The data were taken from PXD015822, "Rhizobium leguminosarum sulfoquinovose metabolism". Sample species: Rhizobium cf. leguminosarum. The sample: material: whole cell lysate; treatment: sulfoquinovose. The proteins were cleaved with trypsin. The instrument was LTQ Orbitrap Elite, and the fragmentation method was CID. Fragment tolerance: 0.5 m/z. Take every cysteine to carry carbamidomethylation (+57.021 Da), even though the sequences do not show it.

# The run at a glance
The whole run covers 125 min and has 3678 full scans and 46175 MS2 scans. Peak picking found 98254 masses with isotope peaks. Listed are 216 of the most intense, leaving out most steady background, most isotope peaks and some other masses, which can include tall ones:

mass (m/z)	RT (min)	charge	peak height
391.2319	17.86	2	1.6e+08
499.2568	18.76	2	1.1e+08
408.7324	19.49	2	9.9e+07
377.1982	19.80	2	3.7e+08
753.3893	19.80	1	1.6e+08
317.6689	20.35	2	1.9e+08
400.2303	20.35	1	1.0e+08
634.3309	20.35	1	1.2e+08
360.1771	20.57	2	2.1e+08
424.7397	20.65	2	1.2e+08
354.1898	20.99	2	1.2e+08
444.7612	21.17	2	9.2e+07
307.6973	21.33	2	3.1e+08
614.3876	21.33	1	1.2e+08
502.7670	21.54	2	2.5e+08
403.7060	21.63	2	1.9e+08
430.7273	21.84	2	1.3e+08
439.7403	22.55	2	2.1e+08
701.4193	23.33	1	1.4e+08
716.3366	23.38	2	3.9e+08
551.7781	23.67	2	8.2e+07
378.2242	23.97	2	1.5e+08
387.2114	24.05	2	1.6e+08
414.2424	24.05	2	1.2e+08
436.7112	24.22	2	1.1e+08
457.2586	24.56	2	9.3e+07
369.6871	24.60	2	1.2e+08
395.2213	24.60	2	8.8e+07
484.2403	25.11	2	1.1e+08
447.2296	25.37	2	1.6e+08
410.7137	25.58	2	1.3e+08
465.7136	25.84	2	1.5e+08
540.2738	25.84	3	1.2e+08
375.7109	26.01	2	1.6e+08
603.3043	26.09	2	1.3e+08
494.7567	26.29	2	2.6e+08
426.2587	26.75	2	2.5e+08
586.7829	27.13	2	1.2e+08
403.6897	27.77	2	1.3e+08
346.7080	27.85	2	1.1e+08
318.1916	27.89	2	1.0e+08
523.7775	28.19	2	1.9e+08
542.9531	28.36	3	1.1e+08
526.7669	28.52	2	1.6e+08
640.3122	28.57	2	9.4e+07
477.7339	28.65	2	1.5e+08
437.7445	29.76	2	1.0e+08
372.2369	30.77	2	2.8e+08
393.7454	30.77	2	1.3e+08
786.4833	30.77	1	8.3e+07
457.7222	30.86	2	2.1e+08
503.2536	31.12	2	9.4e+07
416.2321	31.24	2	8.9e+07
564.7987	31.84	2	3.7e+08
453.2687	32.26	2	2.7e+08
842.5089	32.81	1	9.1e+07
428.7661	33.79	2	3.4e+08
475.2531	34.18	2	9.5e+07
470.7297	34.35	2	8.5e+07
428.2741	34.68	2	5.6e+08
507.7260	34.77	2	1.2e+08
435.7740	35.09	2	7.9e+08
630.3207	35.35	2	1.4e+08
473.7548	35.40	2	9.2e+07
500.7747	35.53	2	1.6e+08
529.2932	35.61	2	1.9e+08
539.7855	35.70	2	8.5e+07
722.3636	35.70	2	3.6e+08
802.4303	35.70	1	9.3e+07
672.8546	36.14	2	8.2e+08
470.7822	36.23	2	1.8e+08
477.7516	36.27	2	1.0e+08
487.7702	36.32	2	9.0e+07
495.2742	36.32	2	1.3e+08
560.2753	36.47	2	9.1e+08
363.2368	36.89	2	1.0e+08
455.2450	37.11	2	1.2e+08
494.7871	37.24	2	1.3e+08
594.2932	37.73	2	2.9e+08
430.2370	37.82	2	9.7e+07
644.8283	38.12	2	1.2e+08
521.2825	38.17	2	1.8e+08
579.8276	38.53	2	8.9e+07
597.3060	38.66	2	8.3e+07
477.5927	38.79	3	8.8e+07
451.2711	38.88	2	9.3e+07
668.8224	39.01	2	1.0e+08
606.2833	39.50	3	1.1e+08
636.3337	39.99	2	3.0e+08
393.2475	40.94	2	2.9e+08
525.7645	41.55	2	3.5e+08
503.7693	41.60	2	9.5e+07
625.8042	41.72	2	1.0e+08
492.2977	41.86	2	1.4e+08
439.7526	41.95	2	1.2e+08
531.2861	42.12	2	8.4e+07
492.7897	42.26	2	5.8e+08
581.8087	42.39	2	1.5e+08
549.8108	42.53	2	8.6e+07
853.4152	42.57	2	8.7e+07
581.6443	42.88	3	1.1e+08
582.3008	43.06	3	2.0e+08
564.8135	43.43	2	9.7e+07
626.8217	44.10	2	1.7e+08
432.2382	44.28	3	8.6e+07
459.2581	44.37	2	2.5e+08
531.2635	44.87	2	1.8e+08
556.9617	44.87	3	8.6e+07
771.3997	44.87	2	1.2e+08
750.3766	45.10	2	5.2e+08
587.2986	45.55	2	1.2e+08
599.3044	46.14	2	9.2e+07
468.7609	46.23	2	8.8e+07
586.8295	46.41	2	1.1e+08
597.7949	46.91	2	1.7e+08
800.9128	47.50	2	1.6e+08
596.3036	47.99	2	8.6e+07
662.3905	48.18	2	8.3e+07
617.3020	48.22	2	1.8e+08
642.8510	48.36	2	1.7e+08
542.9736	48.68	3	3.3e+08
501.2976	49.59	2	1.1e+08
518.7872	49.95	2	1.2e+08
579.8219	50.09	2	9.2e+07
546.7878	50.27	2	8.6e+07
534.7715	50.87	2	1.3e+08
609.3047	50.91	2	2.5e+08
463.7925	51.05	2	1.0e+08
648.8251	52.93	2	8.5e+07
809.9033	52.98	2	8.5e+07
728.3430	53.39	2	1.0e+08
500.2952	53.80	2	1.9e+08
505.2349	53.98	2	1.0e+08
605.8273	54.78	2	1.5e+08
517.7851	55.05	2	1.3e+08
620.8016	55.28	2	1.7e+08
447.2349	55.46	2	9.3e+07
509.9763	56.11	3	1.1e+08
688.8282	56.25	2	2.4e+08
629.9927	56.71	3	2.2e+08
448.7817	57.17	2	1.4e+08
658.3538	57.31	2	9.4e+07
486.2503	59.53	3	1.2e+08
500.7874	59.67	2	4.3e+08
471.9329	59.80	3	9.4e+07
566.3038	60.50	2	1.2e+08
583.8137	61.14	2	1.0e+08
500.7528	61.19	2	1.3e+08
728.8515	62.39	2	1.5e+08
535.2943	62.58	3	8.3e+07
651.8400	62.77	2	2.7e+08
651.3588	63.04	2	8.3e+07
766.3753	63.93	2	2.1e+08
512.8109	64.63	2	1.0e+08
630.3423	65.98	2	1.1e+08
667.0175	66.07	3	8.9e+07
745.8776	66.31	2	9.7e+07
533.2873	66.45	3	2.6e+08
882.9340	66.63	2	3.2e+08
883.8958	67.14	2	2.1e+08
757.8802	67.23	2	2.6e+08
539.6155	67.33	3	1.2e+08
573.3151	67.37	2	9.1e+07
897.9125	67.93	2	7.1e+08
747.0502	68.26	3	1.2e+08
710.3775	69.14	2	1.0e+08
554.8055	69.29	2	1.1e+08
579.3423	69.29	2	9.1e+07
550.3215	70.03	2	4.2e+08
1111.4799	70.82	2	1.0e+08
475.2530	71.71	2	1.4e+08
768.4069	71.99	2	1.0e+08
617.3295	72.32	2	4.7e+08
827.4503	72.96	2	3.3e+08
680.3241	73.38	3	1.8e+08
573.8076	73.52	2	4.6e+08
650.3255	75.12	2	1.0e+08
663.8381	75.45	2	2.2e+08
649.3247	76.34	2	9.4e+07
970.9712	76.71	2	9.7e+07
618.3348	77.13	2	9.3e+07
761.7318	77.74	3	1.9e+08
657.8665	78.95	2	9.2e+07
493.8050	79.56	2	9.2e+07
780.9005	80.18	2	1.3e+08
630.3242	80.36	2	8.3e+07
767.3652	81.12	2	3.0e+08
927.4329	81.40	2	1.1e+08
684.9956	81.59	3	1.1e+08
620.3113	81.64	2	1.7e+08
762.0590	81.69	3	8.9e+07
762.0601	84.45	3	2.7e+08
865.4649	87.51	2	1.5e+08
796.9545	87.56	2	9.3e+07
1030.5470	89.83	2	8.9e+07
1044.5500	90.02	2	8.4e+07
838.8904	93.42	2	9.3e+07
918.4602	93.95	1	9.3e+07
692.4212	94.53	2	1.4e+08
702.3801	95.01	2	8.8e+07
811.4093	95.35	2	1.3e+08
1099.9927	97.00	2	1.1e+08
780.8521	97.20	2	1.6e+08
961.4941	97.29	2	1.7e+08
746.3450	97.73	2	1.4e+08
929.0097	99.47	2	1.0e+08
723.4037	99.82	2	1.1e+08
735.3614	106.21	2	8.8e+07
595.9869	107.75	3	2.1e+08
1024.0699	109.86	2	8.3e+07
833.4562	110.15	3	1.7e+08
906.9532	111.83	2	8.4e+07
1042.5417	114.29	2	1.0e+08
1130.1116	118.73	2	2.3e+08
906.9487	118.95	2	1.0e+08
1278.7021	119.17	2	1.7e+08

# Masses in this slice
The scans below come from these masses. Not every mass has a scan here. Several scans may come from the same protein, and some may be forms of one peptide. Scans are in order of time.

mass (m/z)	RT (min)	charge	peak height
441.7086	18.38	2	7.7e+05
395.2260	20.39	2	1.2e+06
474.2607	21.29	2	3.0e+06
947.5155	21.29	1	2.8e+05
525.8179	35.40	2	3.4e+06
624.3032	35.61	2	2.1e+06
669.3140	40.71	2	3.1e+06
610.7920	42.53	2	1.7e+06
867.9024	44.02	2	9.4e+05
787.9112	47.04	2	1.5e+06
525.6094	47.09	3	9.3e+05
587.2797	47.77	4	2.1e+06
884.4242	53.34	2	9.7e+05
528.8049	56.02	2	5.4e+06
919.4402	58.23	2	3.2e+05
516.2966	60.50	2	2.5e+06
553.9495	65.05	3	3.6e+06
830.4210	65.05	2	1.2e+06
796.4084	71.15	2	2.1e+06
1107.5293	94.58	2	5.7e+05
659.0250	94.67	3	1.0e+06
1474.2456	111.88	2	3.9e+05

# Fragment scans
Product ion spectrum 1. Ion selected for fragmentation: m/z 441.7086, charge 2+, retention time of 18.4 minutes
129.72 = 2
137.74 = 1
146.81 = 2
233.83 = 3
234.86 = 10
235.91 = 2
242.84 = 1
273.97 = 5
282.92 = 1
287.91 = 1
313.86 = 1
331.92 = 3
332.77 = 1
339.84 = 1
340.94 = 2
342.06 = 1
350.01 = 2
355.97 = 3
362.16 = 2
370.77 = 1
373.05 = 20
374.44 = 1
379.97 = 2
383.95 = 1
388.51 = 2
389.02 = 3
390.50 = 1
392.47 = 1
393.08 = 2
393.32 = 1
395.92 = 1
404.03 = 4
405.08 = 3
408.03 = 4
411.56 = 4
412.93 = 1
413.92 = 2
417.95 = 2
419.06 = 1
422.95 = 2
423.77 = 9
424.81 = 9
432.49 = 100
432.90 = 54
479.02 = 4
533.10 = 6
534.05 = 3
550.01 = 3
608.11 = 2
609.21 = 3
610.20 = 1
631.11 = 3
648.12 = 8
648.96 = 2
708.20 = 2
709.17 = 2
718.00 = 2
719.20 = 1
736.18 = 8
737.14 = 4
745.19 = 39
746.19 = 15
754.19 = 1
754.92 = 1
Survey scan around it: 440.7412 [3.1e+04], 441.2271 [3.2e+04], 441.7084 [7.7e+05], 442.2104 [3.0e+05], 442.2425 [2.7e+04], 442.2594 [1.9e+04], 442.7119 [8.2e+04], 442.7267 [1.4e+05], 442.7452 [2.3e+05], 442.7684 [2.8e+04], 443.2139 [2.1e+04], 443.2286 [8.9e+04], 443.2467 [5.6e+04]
Possible identities:
* HPDEAWK (prob. 0.99)
Annotated peaks: 234.86: b(2)+, 331.92: b(3)-H2O+, 350.01: b(3)+, 373.05: y(6)++, 404.03: y(3)+, 432.49: precursor-H2O++, 479.02: b(4)+, 533.10: y(4)+, 534.05: y(4)+ isotope, 550.01: b(5)+, 631.11: y(5)-NH3+, 648.12: y(5)+, 648.96: y(5)+ isotope, 708.20: a(6)+, 736.18: b(6)+, 737.14: b(6)+ isotope, 745.19: y(6)+, 746.19: y(6)+ isotope

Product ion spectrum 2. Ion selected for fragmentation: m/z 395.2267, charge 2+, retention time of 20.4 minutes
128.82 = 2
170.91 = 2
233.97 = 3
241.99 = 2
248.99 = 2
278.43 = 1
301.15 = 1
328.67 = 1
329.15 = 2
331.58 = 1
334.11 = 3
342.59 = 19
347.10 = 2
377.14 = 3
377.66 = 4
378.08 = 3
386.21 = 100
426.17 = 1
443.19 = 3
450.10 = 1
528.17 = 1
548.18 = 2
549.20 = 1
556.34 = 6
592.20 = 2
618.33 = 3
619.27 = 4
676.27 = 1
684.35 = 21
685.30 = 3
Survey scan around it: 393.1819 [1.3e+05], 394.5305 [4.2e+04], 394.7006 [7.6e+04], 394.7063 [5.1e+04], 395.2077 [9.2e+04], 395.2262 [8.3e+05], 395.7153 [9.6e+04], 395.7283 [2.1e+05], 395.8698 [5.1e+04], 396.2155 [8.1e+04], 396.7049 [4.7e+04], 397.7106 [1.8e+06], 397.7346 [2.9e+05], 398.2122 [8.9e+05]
Possible identities:
* IKSGAADK (prob. 0.60)
Annotated peaks: 241.99: b(2)+, 443.19: y(5)-H2O+

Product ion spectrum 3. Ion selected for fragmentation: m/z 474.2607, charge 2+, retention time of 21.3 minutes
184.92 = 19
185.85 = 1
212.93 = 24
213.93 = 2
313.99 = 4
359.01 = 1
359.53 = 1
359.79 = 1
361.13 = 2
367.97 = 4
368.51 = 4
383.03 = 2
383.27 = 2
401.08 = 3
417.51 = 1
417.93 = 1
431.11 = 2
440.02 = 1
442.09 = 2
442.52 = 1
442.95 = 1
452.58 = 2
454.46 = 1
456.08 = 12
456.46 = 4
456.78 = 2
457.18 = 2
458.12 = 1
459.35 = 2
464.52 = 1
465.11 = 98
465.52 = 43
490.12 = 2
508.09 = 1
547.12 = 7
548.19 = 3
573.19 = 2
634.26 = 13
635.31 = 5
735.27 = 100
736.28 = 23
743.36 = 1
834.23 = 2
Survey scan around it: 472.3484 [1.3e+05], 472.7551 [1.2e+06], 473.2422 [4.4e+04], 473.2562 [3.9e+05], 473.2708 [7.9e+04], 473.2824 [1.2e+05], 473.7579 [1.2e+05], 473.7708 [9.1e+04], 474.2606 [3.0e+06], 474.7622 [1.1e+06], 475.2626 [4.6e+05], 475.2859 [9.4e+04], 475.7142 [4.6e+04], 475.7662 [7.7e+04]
Possible identities:
* IVTSGDVTR (prob. 0.99)
Annotated peaks: 184.92: a(2)+, 212.93: b(2)+, 313.99: b(3)+, 367.97: y(7)++, 401.08: b(4)+, 465.11: precursor-H2O++, 490.12: y(4)+, 547.12: y(5)+, 548.19: y(5)+ isotope, 634.26: y(6)+, 635.31: y(6)+ isotope, 735.27: y(7)+, 736.28: y(7)+ isotope

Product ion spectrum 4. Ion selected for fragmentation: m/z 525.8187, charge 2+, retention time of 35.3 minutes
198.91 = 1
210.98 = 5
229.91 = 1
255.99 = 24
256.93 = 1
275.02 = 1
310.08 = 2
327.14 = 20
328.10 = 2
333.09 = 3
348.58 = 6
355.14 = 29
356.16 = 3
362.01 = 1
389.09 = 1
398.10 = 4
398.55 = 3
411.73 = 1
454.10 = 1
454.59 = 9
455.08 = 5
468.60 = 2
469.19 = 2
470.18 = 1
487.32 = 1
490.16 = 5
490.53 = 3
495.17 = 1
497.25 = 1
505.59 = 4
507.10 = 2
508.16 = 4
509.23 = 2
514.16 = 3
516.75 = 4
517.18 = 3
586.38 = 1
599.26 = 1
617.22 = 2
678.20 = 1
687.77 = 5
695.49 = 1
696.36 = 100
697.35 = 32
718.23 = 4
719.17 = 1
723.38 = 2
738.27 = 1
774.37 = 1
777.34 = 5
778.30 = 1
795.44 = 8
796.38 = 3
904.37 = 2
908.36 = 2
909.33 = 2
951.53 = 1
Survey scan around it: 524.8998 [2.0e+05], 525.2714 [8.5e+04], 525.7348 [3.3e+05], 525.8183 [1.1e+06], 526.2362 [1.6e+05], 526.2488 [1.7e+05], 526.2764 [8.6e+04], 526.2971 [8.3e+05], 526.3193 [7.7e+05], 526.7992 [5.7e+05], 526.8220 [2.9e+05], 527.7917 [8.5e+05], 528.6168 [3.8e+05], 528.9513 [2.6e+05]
Possible identities:
* VGVVPAPGVAGK (prob. 0.99)
Annotated peaks: 255.99: b(3)+, 327.14: a(4)+, 355.14: b(4)+, 516.75: precursor-H2O++, 696.36: y(8)+, 697.35: y(8)+ isotope, 795.44: y(9)+, 796.38: y(9)+ isotope, 904.37: b(11)+

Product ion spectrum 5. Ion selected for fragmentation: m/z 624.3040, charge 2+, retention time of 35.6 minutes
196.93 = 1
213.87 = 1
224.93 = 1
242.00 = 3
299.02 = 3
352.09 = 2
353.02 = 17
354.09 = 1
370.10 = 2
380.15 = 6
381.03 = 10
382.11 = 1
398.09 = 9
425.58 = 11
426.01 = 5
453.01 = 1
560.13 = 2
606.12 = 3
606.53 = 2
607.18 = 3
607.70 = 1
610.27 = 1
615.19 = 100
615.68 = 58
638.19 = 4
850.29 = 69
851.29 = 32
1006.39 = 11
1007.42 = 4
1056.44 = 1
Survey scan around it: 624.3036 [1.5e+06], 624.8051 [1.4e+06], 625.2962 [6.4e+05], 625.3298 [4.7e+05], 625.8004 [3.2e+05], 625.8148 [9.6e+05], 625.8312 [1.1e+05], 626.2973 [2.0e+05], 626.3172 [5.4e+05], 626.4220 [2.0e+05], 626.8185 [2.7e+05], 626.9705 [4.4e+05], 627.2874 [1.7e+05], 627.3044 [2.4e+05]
Possible identities:
* QIGVPDNAYDR (prob. 0.99)
Annotated peaks: 242.00: b(2)+, 299.02: b(3)+, 380.15: b(4)-H2O+, 381.03: b(4)-NH3+, 382.11: b(4)-NH3+ isotope, 398.09: b(4)+, 425.58: y(7)++, 610.27: b(6)+, 615.19: precursor-H2O++, 638.19: y(5)+, 850.29: y(7)+, 851.29: y(7)+ isotope, 1006.39: y(9)+, 1007.42: y(9)+ isotope

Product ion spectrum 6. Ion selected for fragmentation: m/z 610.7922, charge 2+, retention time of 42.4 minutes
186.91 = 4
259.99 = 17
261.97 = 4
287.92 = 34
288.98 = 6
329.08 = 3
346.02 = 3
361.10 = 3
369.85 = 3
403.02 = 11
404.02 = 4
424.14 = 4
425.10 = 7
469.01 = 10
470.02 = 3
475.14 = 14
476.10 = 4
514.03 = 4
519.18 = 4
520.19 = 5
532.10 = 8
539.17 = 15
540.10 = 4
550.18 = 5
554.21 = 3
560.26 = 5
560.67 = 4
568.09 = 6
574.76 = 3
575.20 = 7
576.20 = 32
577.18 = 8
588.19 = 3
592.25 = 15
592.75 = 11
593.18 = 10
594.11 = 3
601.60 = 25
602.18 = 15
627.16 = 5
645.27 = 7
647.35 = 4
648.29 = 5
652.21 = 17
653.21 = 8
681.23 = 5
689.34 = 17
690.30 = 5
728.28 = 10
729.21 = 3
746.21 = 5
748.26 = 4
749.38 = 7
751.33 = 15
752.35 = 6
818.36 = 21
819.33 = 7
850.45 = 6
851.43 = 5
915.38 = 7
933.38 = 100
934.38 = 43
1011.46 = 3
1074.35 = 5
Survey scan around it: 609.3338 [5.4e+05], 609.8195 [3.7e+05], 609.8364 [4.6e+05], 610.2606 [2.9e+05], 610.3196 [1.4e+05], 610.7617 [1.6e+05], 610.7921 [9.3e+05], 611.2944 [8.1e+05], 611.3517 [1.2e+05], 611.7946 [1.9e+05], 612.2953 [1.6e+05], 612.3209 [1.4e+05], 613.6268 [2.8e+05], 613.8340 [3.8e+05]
Possible identities:
* TWDELTEQAK (prob. 0.99)
Annotated peaks: 259.99: a(2)+, 287.92: b(2)+, 329.08: y(3)-NH3+, 346.02: y(3)+, 403.02: b(3)+, 404.02: b(3)+ isotope, 475.14: y(4)+, 476.10: y(4)+ isotope, 514.03: b(4)-H2O+, 532.10: b(4)+, 560.26: y(9)++, 576.20: y(5)+, 577.18: y(5)+ isotope, 601.60: precursor-H2O++, 627.16: b(5)-H2O+, 645.27: b(5)+, 689.34: y(6)+, 690.30: y(6)+ isotope, 728.28: b(6)-H2O+, 729.21: b(6)-H2O+ isotope, 746.21: b(6)+, 818.36: y(7)+, 819.33: y(7)+ isotope, 915.38: y(8)-H2O+, 933.38: y(8)+, 934.38: y(8)+ isotope, 1074.35: b(9)+

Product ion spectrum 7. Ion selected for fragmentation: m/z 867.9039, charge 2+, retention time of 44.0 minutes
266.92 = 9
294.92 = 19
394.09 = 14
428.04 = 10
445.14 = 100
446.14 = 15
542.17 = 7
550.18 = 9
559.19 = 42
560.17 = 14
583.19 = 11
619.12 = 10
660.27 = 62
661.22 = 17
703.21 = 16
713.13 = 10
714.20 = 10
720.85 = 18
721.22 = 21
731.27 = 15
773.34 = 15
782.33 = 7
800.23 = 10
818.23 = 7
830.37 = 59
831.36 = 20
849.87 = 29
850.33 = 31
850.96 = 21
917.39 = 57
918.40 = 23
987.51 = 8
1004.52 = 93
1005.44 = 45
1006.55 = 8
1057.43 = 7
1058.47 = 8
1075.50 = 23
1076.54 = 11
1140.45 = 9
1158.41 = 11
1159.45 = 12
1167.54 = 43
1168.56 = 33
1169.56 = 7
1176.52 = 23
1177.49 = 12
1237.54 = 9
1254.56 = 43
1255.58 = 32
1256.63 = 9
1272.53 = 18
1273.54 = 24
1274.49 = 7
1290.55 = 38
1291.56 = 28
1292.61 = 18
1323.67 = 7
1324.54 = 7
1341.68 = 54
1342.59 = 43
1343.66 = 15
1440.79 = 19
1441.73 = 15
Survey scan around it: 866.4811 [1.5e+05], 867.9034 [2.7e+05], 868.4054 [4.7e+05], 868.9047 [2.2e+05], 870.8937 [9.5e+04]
Possible identities:
* YMVSSYSSGLTNPNSK (prob. 0.99)
Annotated peaks: 394.09: b(3)+, 445.14: y(4)+, 446.14: y(4)+ isotope, 542.17: y(5)-NH3+, 550.18: b(5)-H2O+, 559.19: y(5)+, 560.17: y(5)+ isotope, 660.27: y(6)+, 661.22: y(6)+ isotope, 703.21: a(6)+, 714.20: b(6)-NH3+, 720.85: y(14)++, 731.27: b(6)+, 773.34: y(7)+, 800.23: b(7)-H2O+, 818.23: b(7)+, 830.37: y(8)+, 831.36: y(8)+ isotope, 917.39: y(9)+, 918.40: y(9)+ isotope, 987.51: y(10)-NH3+, 1004.52: y(10)+, 1005.44: y(10)+ isotope, 1057.43: b(10)-H2O+, 1058.47: b(10)-NH3+, 1075.50: b(10)+, 1076.54: b(10)+ isotope, 1158.41: b(11)-H2O+, 1167.54: y(11)+, 1168.56: y(11)+ isotope, 1176.52: b(11)+, 1177.49: b(11)+ isotope, 1237.54: y(12)-NH3+, 1254.56: y(12)+, 1255.58: y(12)+ isotope, 1272.53: b(12)-H2O+, 1273.54: b(12)-NH3+, 1274.49: b(12)-NH3+ isotope, 1290.55: b(12)+, 1291.56: b(12)+ isotope, 1323.67: y(13)-H2O+, 1341.68: y(13)+, 1342.59: y(13)+ isotope, 1440.79: y(14)+, 1441.73: y(14)+ isotope

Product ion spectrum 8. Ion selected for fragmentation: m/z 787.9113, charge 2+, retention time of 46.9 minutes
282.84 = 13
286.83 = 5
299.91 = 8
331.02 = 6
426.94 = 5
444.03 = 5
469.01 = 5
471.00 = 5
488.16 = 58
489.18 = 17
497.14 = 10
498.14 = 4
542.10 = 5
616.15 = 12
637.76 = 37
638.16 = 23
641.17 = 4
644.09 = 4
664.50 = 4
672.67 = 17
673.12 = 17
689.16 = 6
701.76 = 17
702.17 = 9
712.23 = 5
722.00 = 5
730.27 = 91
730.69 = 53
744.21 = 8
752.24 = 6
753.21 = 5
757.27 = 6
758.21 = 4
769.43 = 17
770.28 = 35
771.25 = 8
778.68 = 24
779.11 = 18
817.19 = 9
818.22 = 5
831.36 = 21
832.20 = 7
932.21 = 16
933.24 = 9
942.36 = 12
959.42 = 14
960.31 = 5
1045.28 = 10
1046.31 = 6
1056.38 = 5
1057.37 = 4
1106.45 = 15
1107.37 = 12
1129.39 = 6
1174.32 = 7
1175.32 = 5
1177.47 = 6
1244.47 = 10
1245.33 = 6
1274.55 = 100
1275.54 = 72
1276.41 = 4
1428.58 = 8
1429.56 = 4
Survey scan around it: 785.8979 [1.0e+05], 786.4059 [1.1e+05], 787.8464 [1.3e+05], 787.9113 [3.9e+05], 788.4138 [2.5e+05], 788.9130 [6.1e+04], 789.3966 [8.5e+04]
Possible identities:
* DGKPAFQTGGGLDALK (prob. 0.99)
Annotated peaks: 331.02: y(3)+, 469.01: b(5)+, 616.15: b(6)+ or y(6)+, 637.76: y(13)++, 673.12: y(7)+, 701.76: y(14)++, 712.23: y(8)-H2O+, 730.27: y(8)+, 730.69: y(15)++, 744.21: b(7)+, 778.68: precursor-H2O++, 831.36: y(9)+, 832.20: y(9)+ isotope, 942.36: b(10)-NH3+ or y(10)-NH3+, 959.42: y(10)+, 960.31: y(10)+ isotope, 1106.45: y(11)+, 1107.37: y(11)+ isotope, 1129.39: b(12)+, 1177.47: y(12)+, 1244.47: b(13)+, 1245.33: b(13)+ isotope, 1274.55: y(13)+, 1275.54: y(13)+ isotope, 1428.58: b(15)+, 1429.56: b(15)+ isotope

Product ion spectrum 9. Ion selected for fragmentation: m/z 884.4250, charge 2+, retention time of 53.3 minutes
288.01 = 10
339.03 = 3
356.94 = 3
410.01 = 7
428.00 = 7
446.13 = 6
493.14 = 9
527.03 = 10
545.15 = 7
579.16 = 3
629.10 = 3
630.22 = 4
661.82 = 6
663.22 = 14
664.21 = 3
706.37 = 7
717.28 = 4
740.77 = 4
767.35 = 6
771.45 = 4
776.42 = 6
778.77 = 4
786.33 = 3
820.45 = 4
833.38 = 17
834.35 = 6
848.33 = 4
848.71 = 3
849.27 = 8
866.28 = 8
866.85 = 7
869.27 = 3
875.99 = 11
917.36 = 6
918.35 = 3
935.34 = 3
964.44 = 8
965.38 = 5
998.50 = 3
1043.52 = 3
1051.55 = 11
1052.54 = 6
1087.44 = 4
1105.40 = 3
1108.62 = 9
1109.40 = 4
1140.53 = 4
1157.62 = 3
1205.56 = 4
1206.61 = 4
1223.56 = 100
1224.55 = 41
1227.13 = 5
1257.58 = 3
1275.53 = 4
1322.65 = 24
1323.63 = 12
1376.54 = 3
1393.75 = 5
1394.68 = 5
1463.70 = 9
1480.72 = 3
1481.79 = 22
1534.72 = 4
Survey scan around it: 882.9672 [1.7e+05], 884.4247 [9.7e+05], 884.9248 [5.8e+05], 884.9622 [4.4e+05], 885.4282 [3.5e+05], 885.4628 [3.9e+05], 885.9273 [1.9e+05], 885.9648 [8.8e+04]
Possible identities:
* SEASAVN(+0.98)GSMGLGITSASK (prob. 0.98)
Annotated peaks: 288.01: b(3)+, 446.13: b(5)+, 493.14: y(5)+, 527.03: b(6)-H2O+, 545.15: b(6)+, 661.82: y(14)++, 663.22: y(7)+, 664.21: y(7)+ isotope, 717.28: b(8)+, 740.77: y(16)++, 776.42: y(8)+, 786.33: b(9)-H2O+, 833.38: y(9)+, 834.35: y(9)+ isotope, 917.36: b(10)-H2O+, 935.34: b(10)+, 964.44: y(10)+, 965.38: y(10)+ isotope, 1051.55: y(11)+, 1052.54: y(11)+ isotope, 1087.44: b(12)-H2O+, 1105.40: b(12)+, 1108.62: y(12)+, 1205.56: y(13)-H2O+, 1206.61: y(13)-H2O+ isotope, 1223.56: y(13)+, 1224.55: y(13)+ isotope, 1257.58: b(14)-H2O+, 1275.53: b(14)+, 1322.65: y(14)+, 1323.63: y(14)+ isotope, 1376.54: b(15)+, 1393.75: y(15)+, 1463.70: b(16)+, 1480.72: y(16)+

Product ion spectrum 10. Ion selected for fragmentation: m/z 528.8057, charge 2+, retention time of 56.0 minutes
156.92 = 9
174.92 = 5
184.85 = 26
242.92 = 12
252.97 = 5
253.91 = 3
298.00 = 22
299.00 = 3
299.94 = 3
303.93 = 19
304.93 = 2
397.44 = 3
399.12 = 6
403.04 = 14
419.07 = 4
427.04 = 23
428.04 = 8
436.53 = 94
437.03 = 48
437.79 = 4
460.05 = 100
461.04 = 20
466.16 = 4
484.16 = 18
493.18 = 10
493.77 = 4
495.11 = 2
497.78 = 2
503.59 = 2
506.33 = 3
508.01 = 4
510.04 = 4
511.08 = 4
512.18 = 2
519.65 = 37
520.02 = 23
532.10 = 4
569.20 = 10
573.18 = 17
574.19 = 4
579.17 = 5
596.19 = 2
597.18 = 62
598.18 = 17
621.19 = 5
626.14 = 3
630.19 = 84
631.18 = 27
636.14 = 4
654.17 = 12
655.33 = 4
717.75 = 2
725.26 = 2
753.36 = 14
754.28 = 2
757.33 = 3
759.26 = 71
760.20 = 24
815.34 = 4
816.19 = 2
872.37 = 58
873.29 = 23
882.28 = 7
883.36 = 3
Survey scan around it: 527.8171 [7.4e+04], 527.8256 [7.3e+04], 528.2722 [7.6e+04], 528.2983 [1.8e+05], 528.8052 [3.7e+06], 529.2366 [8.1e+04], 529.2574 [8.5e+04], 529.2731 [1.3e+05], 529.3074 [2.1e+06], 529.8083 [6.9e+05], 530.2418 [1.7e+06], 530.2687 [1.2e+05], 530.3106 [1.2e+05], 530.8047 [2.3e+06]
Possible identities:
* ALLEGIGVER (prob. 0.99)
Annotated peaks: 156.92: a(2)+ or y(1)-H2O+, 174.92: y(1)+, 184.85: b(2)+, 298.00: b(3)+, 303.93: y(2)+, 399.12: a(4)+, 403.04: y(3)+, 427.04: b(4)+, 428.04: b(4)+ isotope, 436.53: y(8)++, 460.05: y(4)+, 461.04: y(4)+ isotope, 466.16: b(5)-H2O+, 484.16: b(5)+, 493.18: y(9)++, 519.65: precursor-H2O++, 569.20: a(6)+, 573.18: y(5)+, 574.19: y(5)+ isotope, 579.17: b(6)-H2O+, 597.18: b(6)+, 598.18: b(6)+ isotope, 630.19: y(6)+, 631.18: y(6)+ isotope, 636.14: b(7)-H2O+, 654.17: b(7)+, 655.33: b(7)+ isotope, 725.26: a(8)+, 753.36: b(8)+, 754.28: b(8)+ isotope, 759.26: y(7)+, 760.20: y(7)+ isotope, 872.37: y(8)+, 873.29: y(8)+ isotope, 882.28: b(9)+, 883.36: b(9)+ isotope

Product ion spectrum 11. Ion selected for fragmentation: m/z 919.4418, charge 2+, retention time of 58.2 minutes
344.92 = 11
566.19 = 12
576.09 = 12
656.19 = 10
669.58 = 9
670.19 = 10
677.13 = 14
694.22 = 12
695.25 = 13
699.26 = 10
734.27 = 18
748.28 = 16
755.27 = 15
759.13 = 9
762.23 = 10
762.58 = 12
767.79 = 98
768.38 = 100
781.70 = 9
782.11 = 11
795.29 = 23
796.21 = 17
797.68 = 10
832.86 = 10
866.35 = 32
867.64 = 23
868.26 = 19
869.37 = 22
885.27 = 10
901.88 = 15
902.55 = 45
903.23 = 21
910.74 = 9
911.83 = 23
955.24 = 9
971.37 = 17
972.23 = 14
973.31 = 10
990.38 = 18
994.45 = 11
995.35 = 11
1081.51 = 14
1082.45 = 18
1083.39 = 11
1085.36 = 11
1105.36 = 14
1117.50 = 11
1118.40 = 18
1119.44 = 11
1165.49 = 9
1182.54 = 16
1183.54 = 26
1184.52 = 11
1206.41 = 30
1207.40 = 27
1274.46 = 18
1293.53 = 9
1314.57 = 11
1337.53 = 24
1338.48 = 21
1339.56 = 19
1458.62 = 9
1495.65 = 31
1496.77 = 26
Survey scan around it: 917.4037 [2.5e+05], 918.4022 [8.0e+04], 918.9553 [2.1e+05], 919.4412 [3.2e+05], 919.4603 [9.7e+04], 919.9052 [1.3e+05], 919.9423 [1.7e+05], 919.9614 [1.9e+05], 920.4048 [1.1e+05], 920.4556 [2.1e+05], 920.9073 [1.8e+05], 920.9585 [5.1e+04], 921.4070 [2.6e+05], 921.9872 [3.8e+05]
Possible identities:
* YITFMTSQATQNAYAK (prob. 0.90)
Annotated peaks: 566.19: y(5)+, 656.19: b(5)+, 694.22: y(6)+, 795.29: y(7)+, 866.35: y(8)+, 910.74: precursor-H2O++, 994.45: y(9)+, 1081.51: y(10)+, 1182.54: y(11)+

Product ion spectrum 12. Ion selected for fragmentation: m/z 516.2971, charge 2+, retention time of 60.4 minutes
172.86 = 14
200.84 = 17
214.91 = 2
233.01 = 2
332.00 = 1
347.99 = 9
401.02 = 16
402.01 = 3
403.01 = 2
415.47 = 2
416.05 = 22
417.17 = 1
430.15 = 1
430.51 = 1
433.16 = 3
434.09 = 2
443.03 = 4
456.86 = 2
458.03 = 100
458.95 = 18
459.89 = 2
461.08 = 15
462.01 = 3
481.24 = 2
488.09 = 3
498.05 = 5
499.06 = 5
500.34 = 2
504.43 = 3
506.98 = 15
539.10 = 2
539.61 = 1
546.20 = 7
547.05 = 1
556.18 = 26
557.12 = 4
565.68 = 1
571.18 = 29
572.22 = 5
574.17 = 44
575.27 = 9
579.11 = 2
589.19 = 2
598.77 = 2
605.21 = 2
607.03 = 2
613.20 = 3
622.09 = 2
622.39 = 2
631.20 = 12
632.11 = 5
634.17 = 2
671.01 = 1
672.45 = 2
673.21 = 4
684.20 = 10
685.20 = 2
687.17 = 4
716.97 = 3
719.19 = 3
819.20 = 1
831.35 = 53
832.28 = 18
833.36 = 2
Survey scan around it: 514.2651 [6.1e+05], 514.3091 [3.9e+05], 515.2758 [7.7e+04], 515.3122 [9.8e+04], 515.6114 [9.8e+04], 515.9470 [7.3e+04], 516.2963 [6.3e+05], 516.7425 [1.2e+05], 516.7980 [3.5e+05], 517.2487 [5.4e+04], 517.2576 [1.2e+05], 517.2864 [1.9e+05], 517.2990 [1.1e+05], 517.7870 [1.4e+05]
Possible identities:
* TVFLLGPER (prob. 0.99)
Annotated peaks: 172.86: a(2)+, 200.84: b(2)+, 347.99: b(3)+, 401.02: y(3)+, 402.01: y(3)+ isotope, 416.05: y(7)++, 433.16: a(4)+, 443.03: b(4)-H2O+, 458.03: y(4)+, 458.95: y(4)+ isotope, 461.08: b(4)+, 462.01: b(4)+ isotope, 506.98: precursor-H2O++, 546.20: a(5)+, 556.18: b(5)-H2O+, 557.12: b(5)-H2O+ isotope, 571.18: y(5)+, 572.22: y(5)+ isotope, 574.17: b(5)+, 575.27: b(5)+ isotope, 613.20: b(6)-H2O+, 631.20: b(6)+, 632.11: b(6)+ isotope, 684.20: y(6)+, 685.20: y(6)+ isotope, 831.35: y(7)+, 832.28: y(7)+ isotope

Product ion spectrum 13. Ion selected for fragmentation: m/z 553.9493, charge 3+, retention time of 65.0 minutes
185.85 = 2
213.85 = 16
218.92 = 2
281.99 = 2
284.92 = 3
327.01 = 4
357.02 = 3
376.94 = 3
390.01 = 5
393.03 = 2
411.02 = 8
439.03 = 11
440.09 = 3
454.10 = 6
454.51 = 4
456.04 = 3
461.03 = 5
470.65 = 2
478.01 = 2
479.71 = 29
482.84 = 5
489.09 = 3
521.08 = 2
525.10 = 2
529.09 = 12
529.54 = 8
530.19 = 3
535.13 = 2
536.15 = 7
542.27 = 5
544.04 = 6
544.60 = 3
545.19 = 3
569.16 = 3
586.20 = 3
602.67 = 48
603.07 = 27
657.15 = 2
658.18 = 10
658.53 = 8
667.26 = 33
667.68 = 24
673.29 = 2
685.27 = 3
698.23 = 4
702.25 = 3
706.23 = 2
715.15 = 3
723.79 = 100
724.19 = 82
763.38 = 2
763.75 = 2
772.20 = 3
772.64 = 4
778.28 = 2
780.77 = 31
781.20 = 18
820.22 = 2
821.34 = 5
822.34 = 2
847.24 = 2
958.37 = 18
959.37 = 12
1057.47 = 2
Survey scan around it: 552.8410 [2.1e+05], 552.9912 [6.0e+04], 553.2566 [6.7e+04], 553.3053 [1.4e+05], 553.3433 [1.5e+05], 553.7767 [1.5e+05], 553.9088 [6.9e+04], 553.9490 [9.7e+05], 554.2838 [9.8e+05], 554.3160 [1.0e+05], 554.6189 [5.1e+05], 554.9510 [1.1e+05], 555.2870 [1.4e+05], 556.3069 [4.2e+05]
Possible identities:
* VNLEFVPYEGLHDK (prob. 0.99)
Annotated peaks: 185.85: a(2)+, 213.85: b(2)+, 327.01: b(3)+, 439.03: b(4)-NH3+, 440.09: b(4)-NH3+ isotope, 456.04: b(4)+, 479.71: y(8)++, 529.09: y(9)++, 569.16: y(5)+, 602.67: y(10)++, 603.07: b(5)+, 658.18: y(11)-H2O++, 667.26: y(11)++, 698.23: y(6)+, 702.25: b(6)+, 723.79: y(12)++, 780.77: y(13)++, 958.37: y(8)+, 959.37: y(8)+ isotope, 1057.47: y(9)+

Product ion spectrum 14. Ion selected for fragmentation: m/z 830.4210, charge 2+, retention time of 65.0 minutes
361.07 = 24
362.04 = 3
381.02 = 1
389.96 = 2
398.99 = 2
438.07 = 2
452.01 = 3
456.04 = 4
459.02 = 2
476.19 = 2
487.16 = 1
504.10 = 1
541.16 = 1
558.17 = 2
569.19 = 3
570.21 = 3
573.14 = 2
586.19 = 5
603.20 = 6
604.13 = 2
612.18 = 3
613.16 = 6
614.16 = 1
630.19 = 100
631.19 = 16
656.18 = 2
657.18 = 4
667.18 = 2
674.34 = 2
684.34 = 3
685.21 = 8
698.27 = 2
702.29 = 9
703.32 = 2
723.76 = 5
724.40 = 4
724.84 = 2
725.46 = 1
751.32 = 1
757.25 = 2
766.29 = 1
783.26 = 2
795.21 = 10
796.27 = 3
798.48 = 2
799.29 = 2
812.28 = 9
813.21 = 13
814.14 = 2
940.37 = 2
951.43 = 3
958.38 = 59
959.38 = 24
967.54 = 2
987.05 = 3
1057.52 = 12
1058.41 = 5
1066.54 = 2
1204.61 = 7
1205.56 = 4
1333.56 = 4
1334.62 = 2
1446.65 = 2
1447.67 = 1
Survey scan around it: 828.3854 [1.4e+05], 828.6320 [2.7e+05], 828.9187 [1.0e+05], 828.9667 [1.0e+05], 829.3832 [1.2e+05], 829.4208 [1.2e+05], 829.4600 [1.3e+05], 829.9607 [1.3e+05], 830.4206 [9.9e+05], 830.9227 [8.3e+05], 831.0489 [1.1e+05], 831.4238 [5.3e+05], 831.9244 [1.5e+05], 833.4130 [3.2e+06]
Same neutral mass as scan 13, at another charge and at about the same time. The peaks in common include that scan's b(4)+, b(5)+, b(6)+, y(5)+, y(6)+, y(8)+, y(9)+ and y(12)++.
Possible identities:
* VNLEFVPYEGLHDK (prob. 0.99)
Annotated peaks: 398.99: y(3)+, 456.04: b(4)+, 569.19: y(5)+, 586.19: b(5)-NH3+, 603.20: b(5)+, 604.13: b(5)+ isotope, 674.34: a(6)+, 684.34: b(6)-H2O+, 685.21: b(6)-NH3+, 698.27: y(6)+, 702.29: b(6)+, 703.32: b(6)+ isotope, 723.76: y(12)++, 940.37: y(8)-H2O+, 958.38: y(8)+, 959.38: y(8)+ isotope, 1057.52: y(9)+, 1058.41: y(9)+ isotope, 1204.61: y(10)+, 1205.56: y(10)+ isotope, 1333.56: y(11)+, 1334.62: y(11)+ isotope, 1446.65: y(12)+, 1447.67: y(12)+ isotope

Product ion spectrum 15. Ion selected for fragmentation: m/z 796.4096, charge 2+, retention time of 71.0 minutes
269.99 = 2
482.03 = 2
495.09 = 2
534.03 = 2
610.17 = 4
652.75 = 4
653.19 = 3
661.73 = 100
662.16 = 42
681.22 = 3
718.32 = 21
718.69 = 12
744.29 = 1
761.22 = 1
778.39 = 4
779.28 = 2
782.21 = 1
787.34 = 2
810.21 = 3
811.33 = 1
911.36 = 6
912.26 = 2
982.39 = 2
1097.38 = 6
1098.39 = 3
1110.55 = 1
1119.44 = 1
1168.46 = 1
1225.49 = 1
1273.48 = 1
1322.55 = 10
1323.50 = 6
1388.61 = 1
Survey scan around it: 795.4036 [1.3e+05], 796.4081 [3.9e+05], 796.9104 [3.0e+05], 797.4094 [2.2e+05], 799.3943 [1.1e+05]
Possible identities:
* GVLPGAWTTVQYDGK (prob. 0.99)
Annotated peaks: 482.03: y(4)+, 495.09: b(6)+, 610.17: y(5)+, 652.75: y(12)-H2O++, 661.73: y(12)++, 681.22: b(7)+, 718.32: y(13)++, 810.21: y(7)+, 811.33: y(7)+ isotope, 911.36: y(8)+, 912.26: y(8)+ isotope, 982.39: b(10)+, 1097.38: y(9)+, 1098.39: y(9)+ isotope, 1110.55: b(11)+, 1273.48: b(12)+, 1322.55: y(12)+, 1323.50: y(12)+ isotope, 1388.61: b(13)+

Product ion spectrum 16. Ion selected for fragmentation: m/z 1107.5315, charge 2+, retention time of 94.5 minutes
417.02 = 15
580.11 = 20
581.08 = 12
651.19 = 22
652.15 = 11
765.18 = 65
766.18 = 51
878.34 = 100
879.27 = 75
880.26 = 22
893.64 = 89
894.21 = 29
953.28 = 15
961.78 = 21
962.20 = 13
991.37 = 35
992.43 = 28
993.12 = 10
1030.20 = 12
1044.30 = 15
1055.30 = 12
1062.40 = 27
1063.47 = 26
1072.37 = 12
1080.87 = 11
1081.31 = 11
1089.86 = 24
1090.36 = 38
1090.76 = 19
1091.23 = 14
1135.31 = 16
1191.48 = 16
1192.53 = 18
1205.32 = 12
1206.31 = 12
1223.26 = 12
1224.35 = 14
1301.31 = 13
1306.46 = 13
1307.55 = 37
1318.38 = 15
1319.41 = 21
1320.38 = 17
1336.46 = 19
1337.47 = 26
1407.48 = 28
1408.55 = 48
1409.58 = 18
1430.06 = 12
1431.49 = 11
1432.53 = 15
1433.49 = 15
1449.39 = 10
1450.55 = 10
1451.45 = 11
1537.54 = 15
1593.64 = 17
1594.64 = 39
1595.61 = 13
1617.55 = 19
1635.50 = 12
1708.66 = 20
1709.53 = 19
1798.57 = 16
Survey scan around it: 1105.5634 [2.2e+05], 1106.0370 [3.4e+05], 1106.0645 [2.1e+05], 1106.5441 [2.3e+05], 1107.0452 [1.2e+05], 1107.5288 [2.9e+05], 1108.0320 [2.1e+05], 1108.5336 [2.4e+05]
Possible identities:
* EYTLNGETDEAILNAYLER (prob. 0.99)
Annotated peaks: 417.02: y(3)+, 580.11: y(4)+, 651.19: y(5)+, 652.15: y(5)+ isotope, 765.18: y(6)+, 878.34: y(7)+, 991.37: y(8)+, 992.43: y(8)+ isotope, 1062.40: y(9)+, 1135.31: b(10)-NH3+, 1191.48: y(10)+, 1205.32: b(11)-H2O+, 1206.31: b(11)-NH3+, 1223.26: b(11)+, 1306.46: y(11)+, 1318.38: b(12)-H2O+, 1319.41: b(12)-NH3+, 1320.38: b(12)-NH3+ isotope, 1336.46: b(12)+, 1407.48: y(12)+, 1431.49: b(13)-H2O+, 1432.53: b(13)-NH3+, 1433.49: b(13)-NH3+ isotope, 1449.39: b(13)+, 1450.55: b(13)+ isotope, 1593.64: y(14)+, 1617.55: b(15)-NH3+

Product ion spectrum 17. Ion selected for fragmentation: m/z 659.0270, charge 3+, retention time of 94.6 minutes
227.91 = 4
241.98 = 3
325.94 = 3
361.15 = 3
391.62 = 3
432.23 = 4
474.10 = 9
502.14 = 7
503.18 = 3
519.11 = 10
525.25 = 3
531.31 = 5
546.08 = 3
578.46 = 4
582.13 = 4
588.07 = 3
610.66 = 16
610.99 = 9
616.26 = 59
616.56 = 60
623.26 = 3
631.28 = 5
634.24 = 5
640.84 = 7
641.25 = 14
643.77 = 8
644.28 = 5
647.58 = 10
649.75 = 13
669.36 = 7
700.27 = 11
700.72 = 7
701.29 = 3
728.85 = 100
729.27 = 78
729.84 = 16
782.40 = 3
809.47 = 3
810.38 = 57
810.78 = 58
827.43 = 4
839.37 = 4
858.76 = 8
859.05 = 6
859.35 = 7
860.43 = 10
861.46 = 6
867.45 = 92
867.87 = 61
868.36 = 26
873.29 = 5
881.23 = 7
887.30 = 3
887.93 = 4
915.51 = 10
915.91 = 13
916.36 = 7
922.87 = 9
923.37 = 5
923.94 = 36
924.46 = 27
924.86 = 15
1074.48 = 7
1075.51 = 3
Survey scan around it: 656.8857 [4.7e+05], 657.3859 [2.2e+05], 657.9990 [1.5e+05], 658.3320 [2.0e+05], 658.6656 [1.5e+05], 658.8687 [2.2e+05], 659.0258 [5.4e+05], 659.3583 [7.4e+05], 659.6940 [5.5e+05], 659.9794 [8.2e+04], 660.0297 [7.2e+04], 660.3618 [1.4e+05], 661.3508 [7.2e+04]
Possible identities:
* GALNYGLDLLYISGGIHAK (prob. 0.99)
Annotated peaks: 519.11: b(5)+, 525.25: y(5)+, 616.56: y(17)+++, 643.77: y(12)++, 669.36: y(7)+, 700.27: y(13)++, 728.85: y(14)++, 782.40: y(8)+, 810.38: y(15)++, 867.45: y(16)++, 923.94: y(17)++

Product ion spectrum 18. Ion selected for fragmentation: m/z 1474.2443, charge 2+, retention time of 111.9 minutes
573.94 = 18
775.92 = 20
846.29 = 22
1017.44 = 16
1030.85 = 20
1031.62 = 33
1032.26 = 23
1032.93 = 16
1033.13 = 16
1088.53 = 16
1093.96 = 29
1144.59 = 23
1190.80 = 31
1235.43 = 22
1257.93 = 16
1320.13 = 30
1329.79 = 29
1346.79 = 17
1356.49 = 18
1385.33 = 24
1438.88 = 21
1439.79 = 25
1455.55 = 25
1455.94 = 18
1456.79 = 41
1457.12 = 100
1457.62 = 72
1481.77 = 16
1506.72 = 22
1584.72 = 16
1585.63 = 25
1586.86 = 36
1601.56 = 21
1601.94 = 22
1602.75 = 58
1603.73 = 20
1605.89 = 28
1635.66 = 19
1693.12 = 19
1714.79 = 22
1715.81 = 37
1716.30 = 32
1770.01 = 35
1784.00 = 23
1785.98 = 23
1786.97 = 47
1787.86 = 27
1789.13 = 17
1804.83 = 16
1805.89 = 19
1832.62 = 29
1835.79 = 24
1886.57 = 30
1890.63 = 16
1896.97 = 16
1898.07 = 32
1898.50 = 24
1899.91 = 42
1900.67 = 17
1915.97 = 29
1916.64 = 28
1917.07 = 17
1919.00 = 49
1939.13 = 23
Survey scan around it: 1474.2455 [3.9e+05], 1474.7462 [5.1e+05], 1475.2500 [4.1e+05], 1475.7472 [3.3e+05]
Possible identities:
* YQELSTALQQAIQESLLGQSSPEDALK (prob. 0.85)
Annotated peaks: 846.29: y(8)+, 1017.44: b(9)-NH3+, 1031.62: y(10)+, 1144.59: y(11)+ or b(10)-H2O+, 1329.79: b(12)-NH3+, 1346.79: b(12)+, 1456.79: b(13)-H2O+ or y(14)-NH3+, 1584.72: y(15)-NH3+, 1586.86: b(14)-NH3+, 1601.94: y(15)+, 1714.79: y(16)+, 1785.98: y(17)+, 1786.97: b(16)-NH3+, 1787.86: b(16)-NH3+ isotope, 1896.97: y(18)-NH3+, 1899.91: b(17)-NH3+

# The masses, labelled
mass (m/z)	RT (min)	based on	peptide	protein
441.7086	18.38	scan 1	HPDEAWK	Extracellular solute-binding protein (A0A6P0B3D1)
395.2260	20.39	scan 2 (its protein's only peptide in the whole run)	IKSGAADK (uncertain)	Uncharacterized protein (A0A4Q8XW53), if the peptide is right (rests on one peptide)
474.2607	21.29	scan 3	IVTSGDVTR	TIGR01459 family HAD-type hydrolase (A0A7Y2W8H2)
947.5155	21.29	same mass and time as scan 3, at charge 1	IVTSGDVTR	TIGR01459 family HAD-type hydrolase (A0A7Y2W8H2)
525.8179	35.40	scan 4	VGVVPAPGVAGK	Extracellular solute-binding protein (A0A6P0B3D1)
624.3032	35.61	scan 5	QIGVPDNAYDR	TIGR01459 family HAD-type hydrolase (A0A7Y2W8H2)
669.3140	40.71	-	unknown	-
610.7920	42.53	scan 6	TWDELTEQAK	Extracellular solute-binding protein (A0A6P0B3D1)
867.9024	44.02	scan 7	YMVSSYSSGLTNPNSK	Extracellular solute-binding protein (A0A6P0B3D1)
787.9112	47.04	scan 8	DGKPAFQTGGGLDALK	Extracellular solute-binding protein (A0A6P0B3D1)
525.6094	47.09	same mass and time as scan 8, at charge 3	DGKPAFQTGGGLDALK	Extracellular solute-binding protein (A0A6P0B3D1)
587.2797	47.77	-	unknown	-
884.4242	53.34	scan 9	SEASAVN(+0.98)GSMGLGITSASK	Extracellular solute-binding protein (A0A6P0B3D1)
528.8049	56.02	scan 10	ALLEGIGVER	TIGR01459 family HAD-type hydrolase (A0A7Y2W8H2)
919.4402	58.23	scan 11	YITFMTSQATQNAYAK	Extracellular solute-binding protein (A0A6P0B3D1)
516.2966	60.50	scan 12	TVFLLGPER	TIGR01459 family HAD-type hydrolase (A0A7Y2W8H2)
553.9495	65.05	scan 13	VNLEFVPYEGLHDK	Extracellular solute-binding protein (A0A6P0B3D1)
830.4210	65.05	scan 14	VNLEFVPYEGLHDK	Extracellular solute-binding protein (A0A6P0B3D1)
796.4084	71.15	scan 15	GVLPGAWTTVQYDGK	Extracellular solute-binding protein (A0A6P0B3D1)
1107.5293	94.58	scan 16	EYTLNGETDEAILNAYLER	TIGR01459 family HAD-type hydrolase (A0A7Y2W8H2)
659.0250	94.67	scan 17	GALNYGLDLLYISGGIHAK	TIGR01459 family HAD-type hydrolase (A0A7Y2W8H2)
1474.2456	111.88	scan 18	YQELSTALQQAIQESLLGQSSPEDALK	Extracellular solute-binding protein (A0A6P0B3D1)

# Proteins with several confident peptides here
- Scans 1, 4, 6, 7, 8, 9, 11, 13, 14, 15 and 18: 10 peptides of Extracellular solute-binding protein (GR204_06885, A0A6P0B3D1, Rhizobium leguminosarum). These scans cover residues 60-73, 117-131, 162-171, 211-242, 283-336 and 378-404 of its 412 residues.
- Scans 3, 5, 10, 12, 16 and 17: 6 peptides of TIGR01459 family HAD-type hydrolase (HLI17_30330, A0A7Y2W8H2, Rhizobium laguerreae). These scans cover residues 69-88, 97-105, 108-117 and 232-269 of its 282 residues.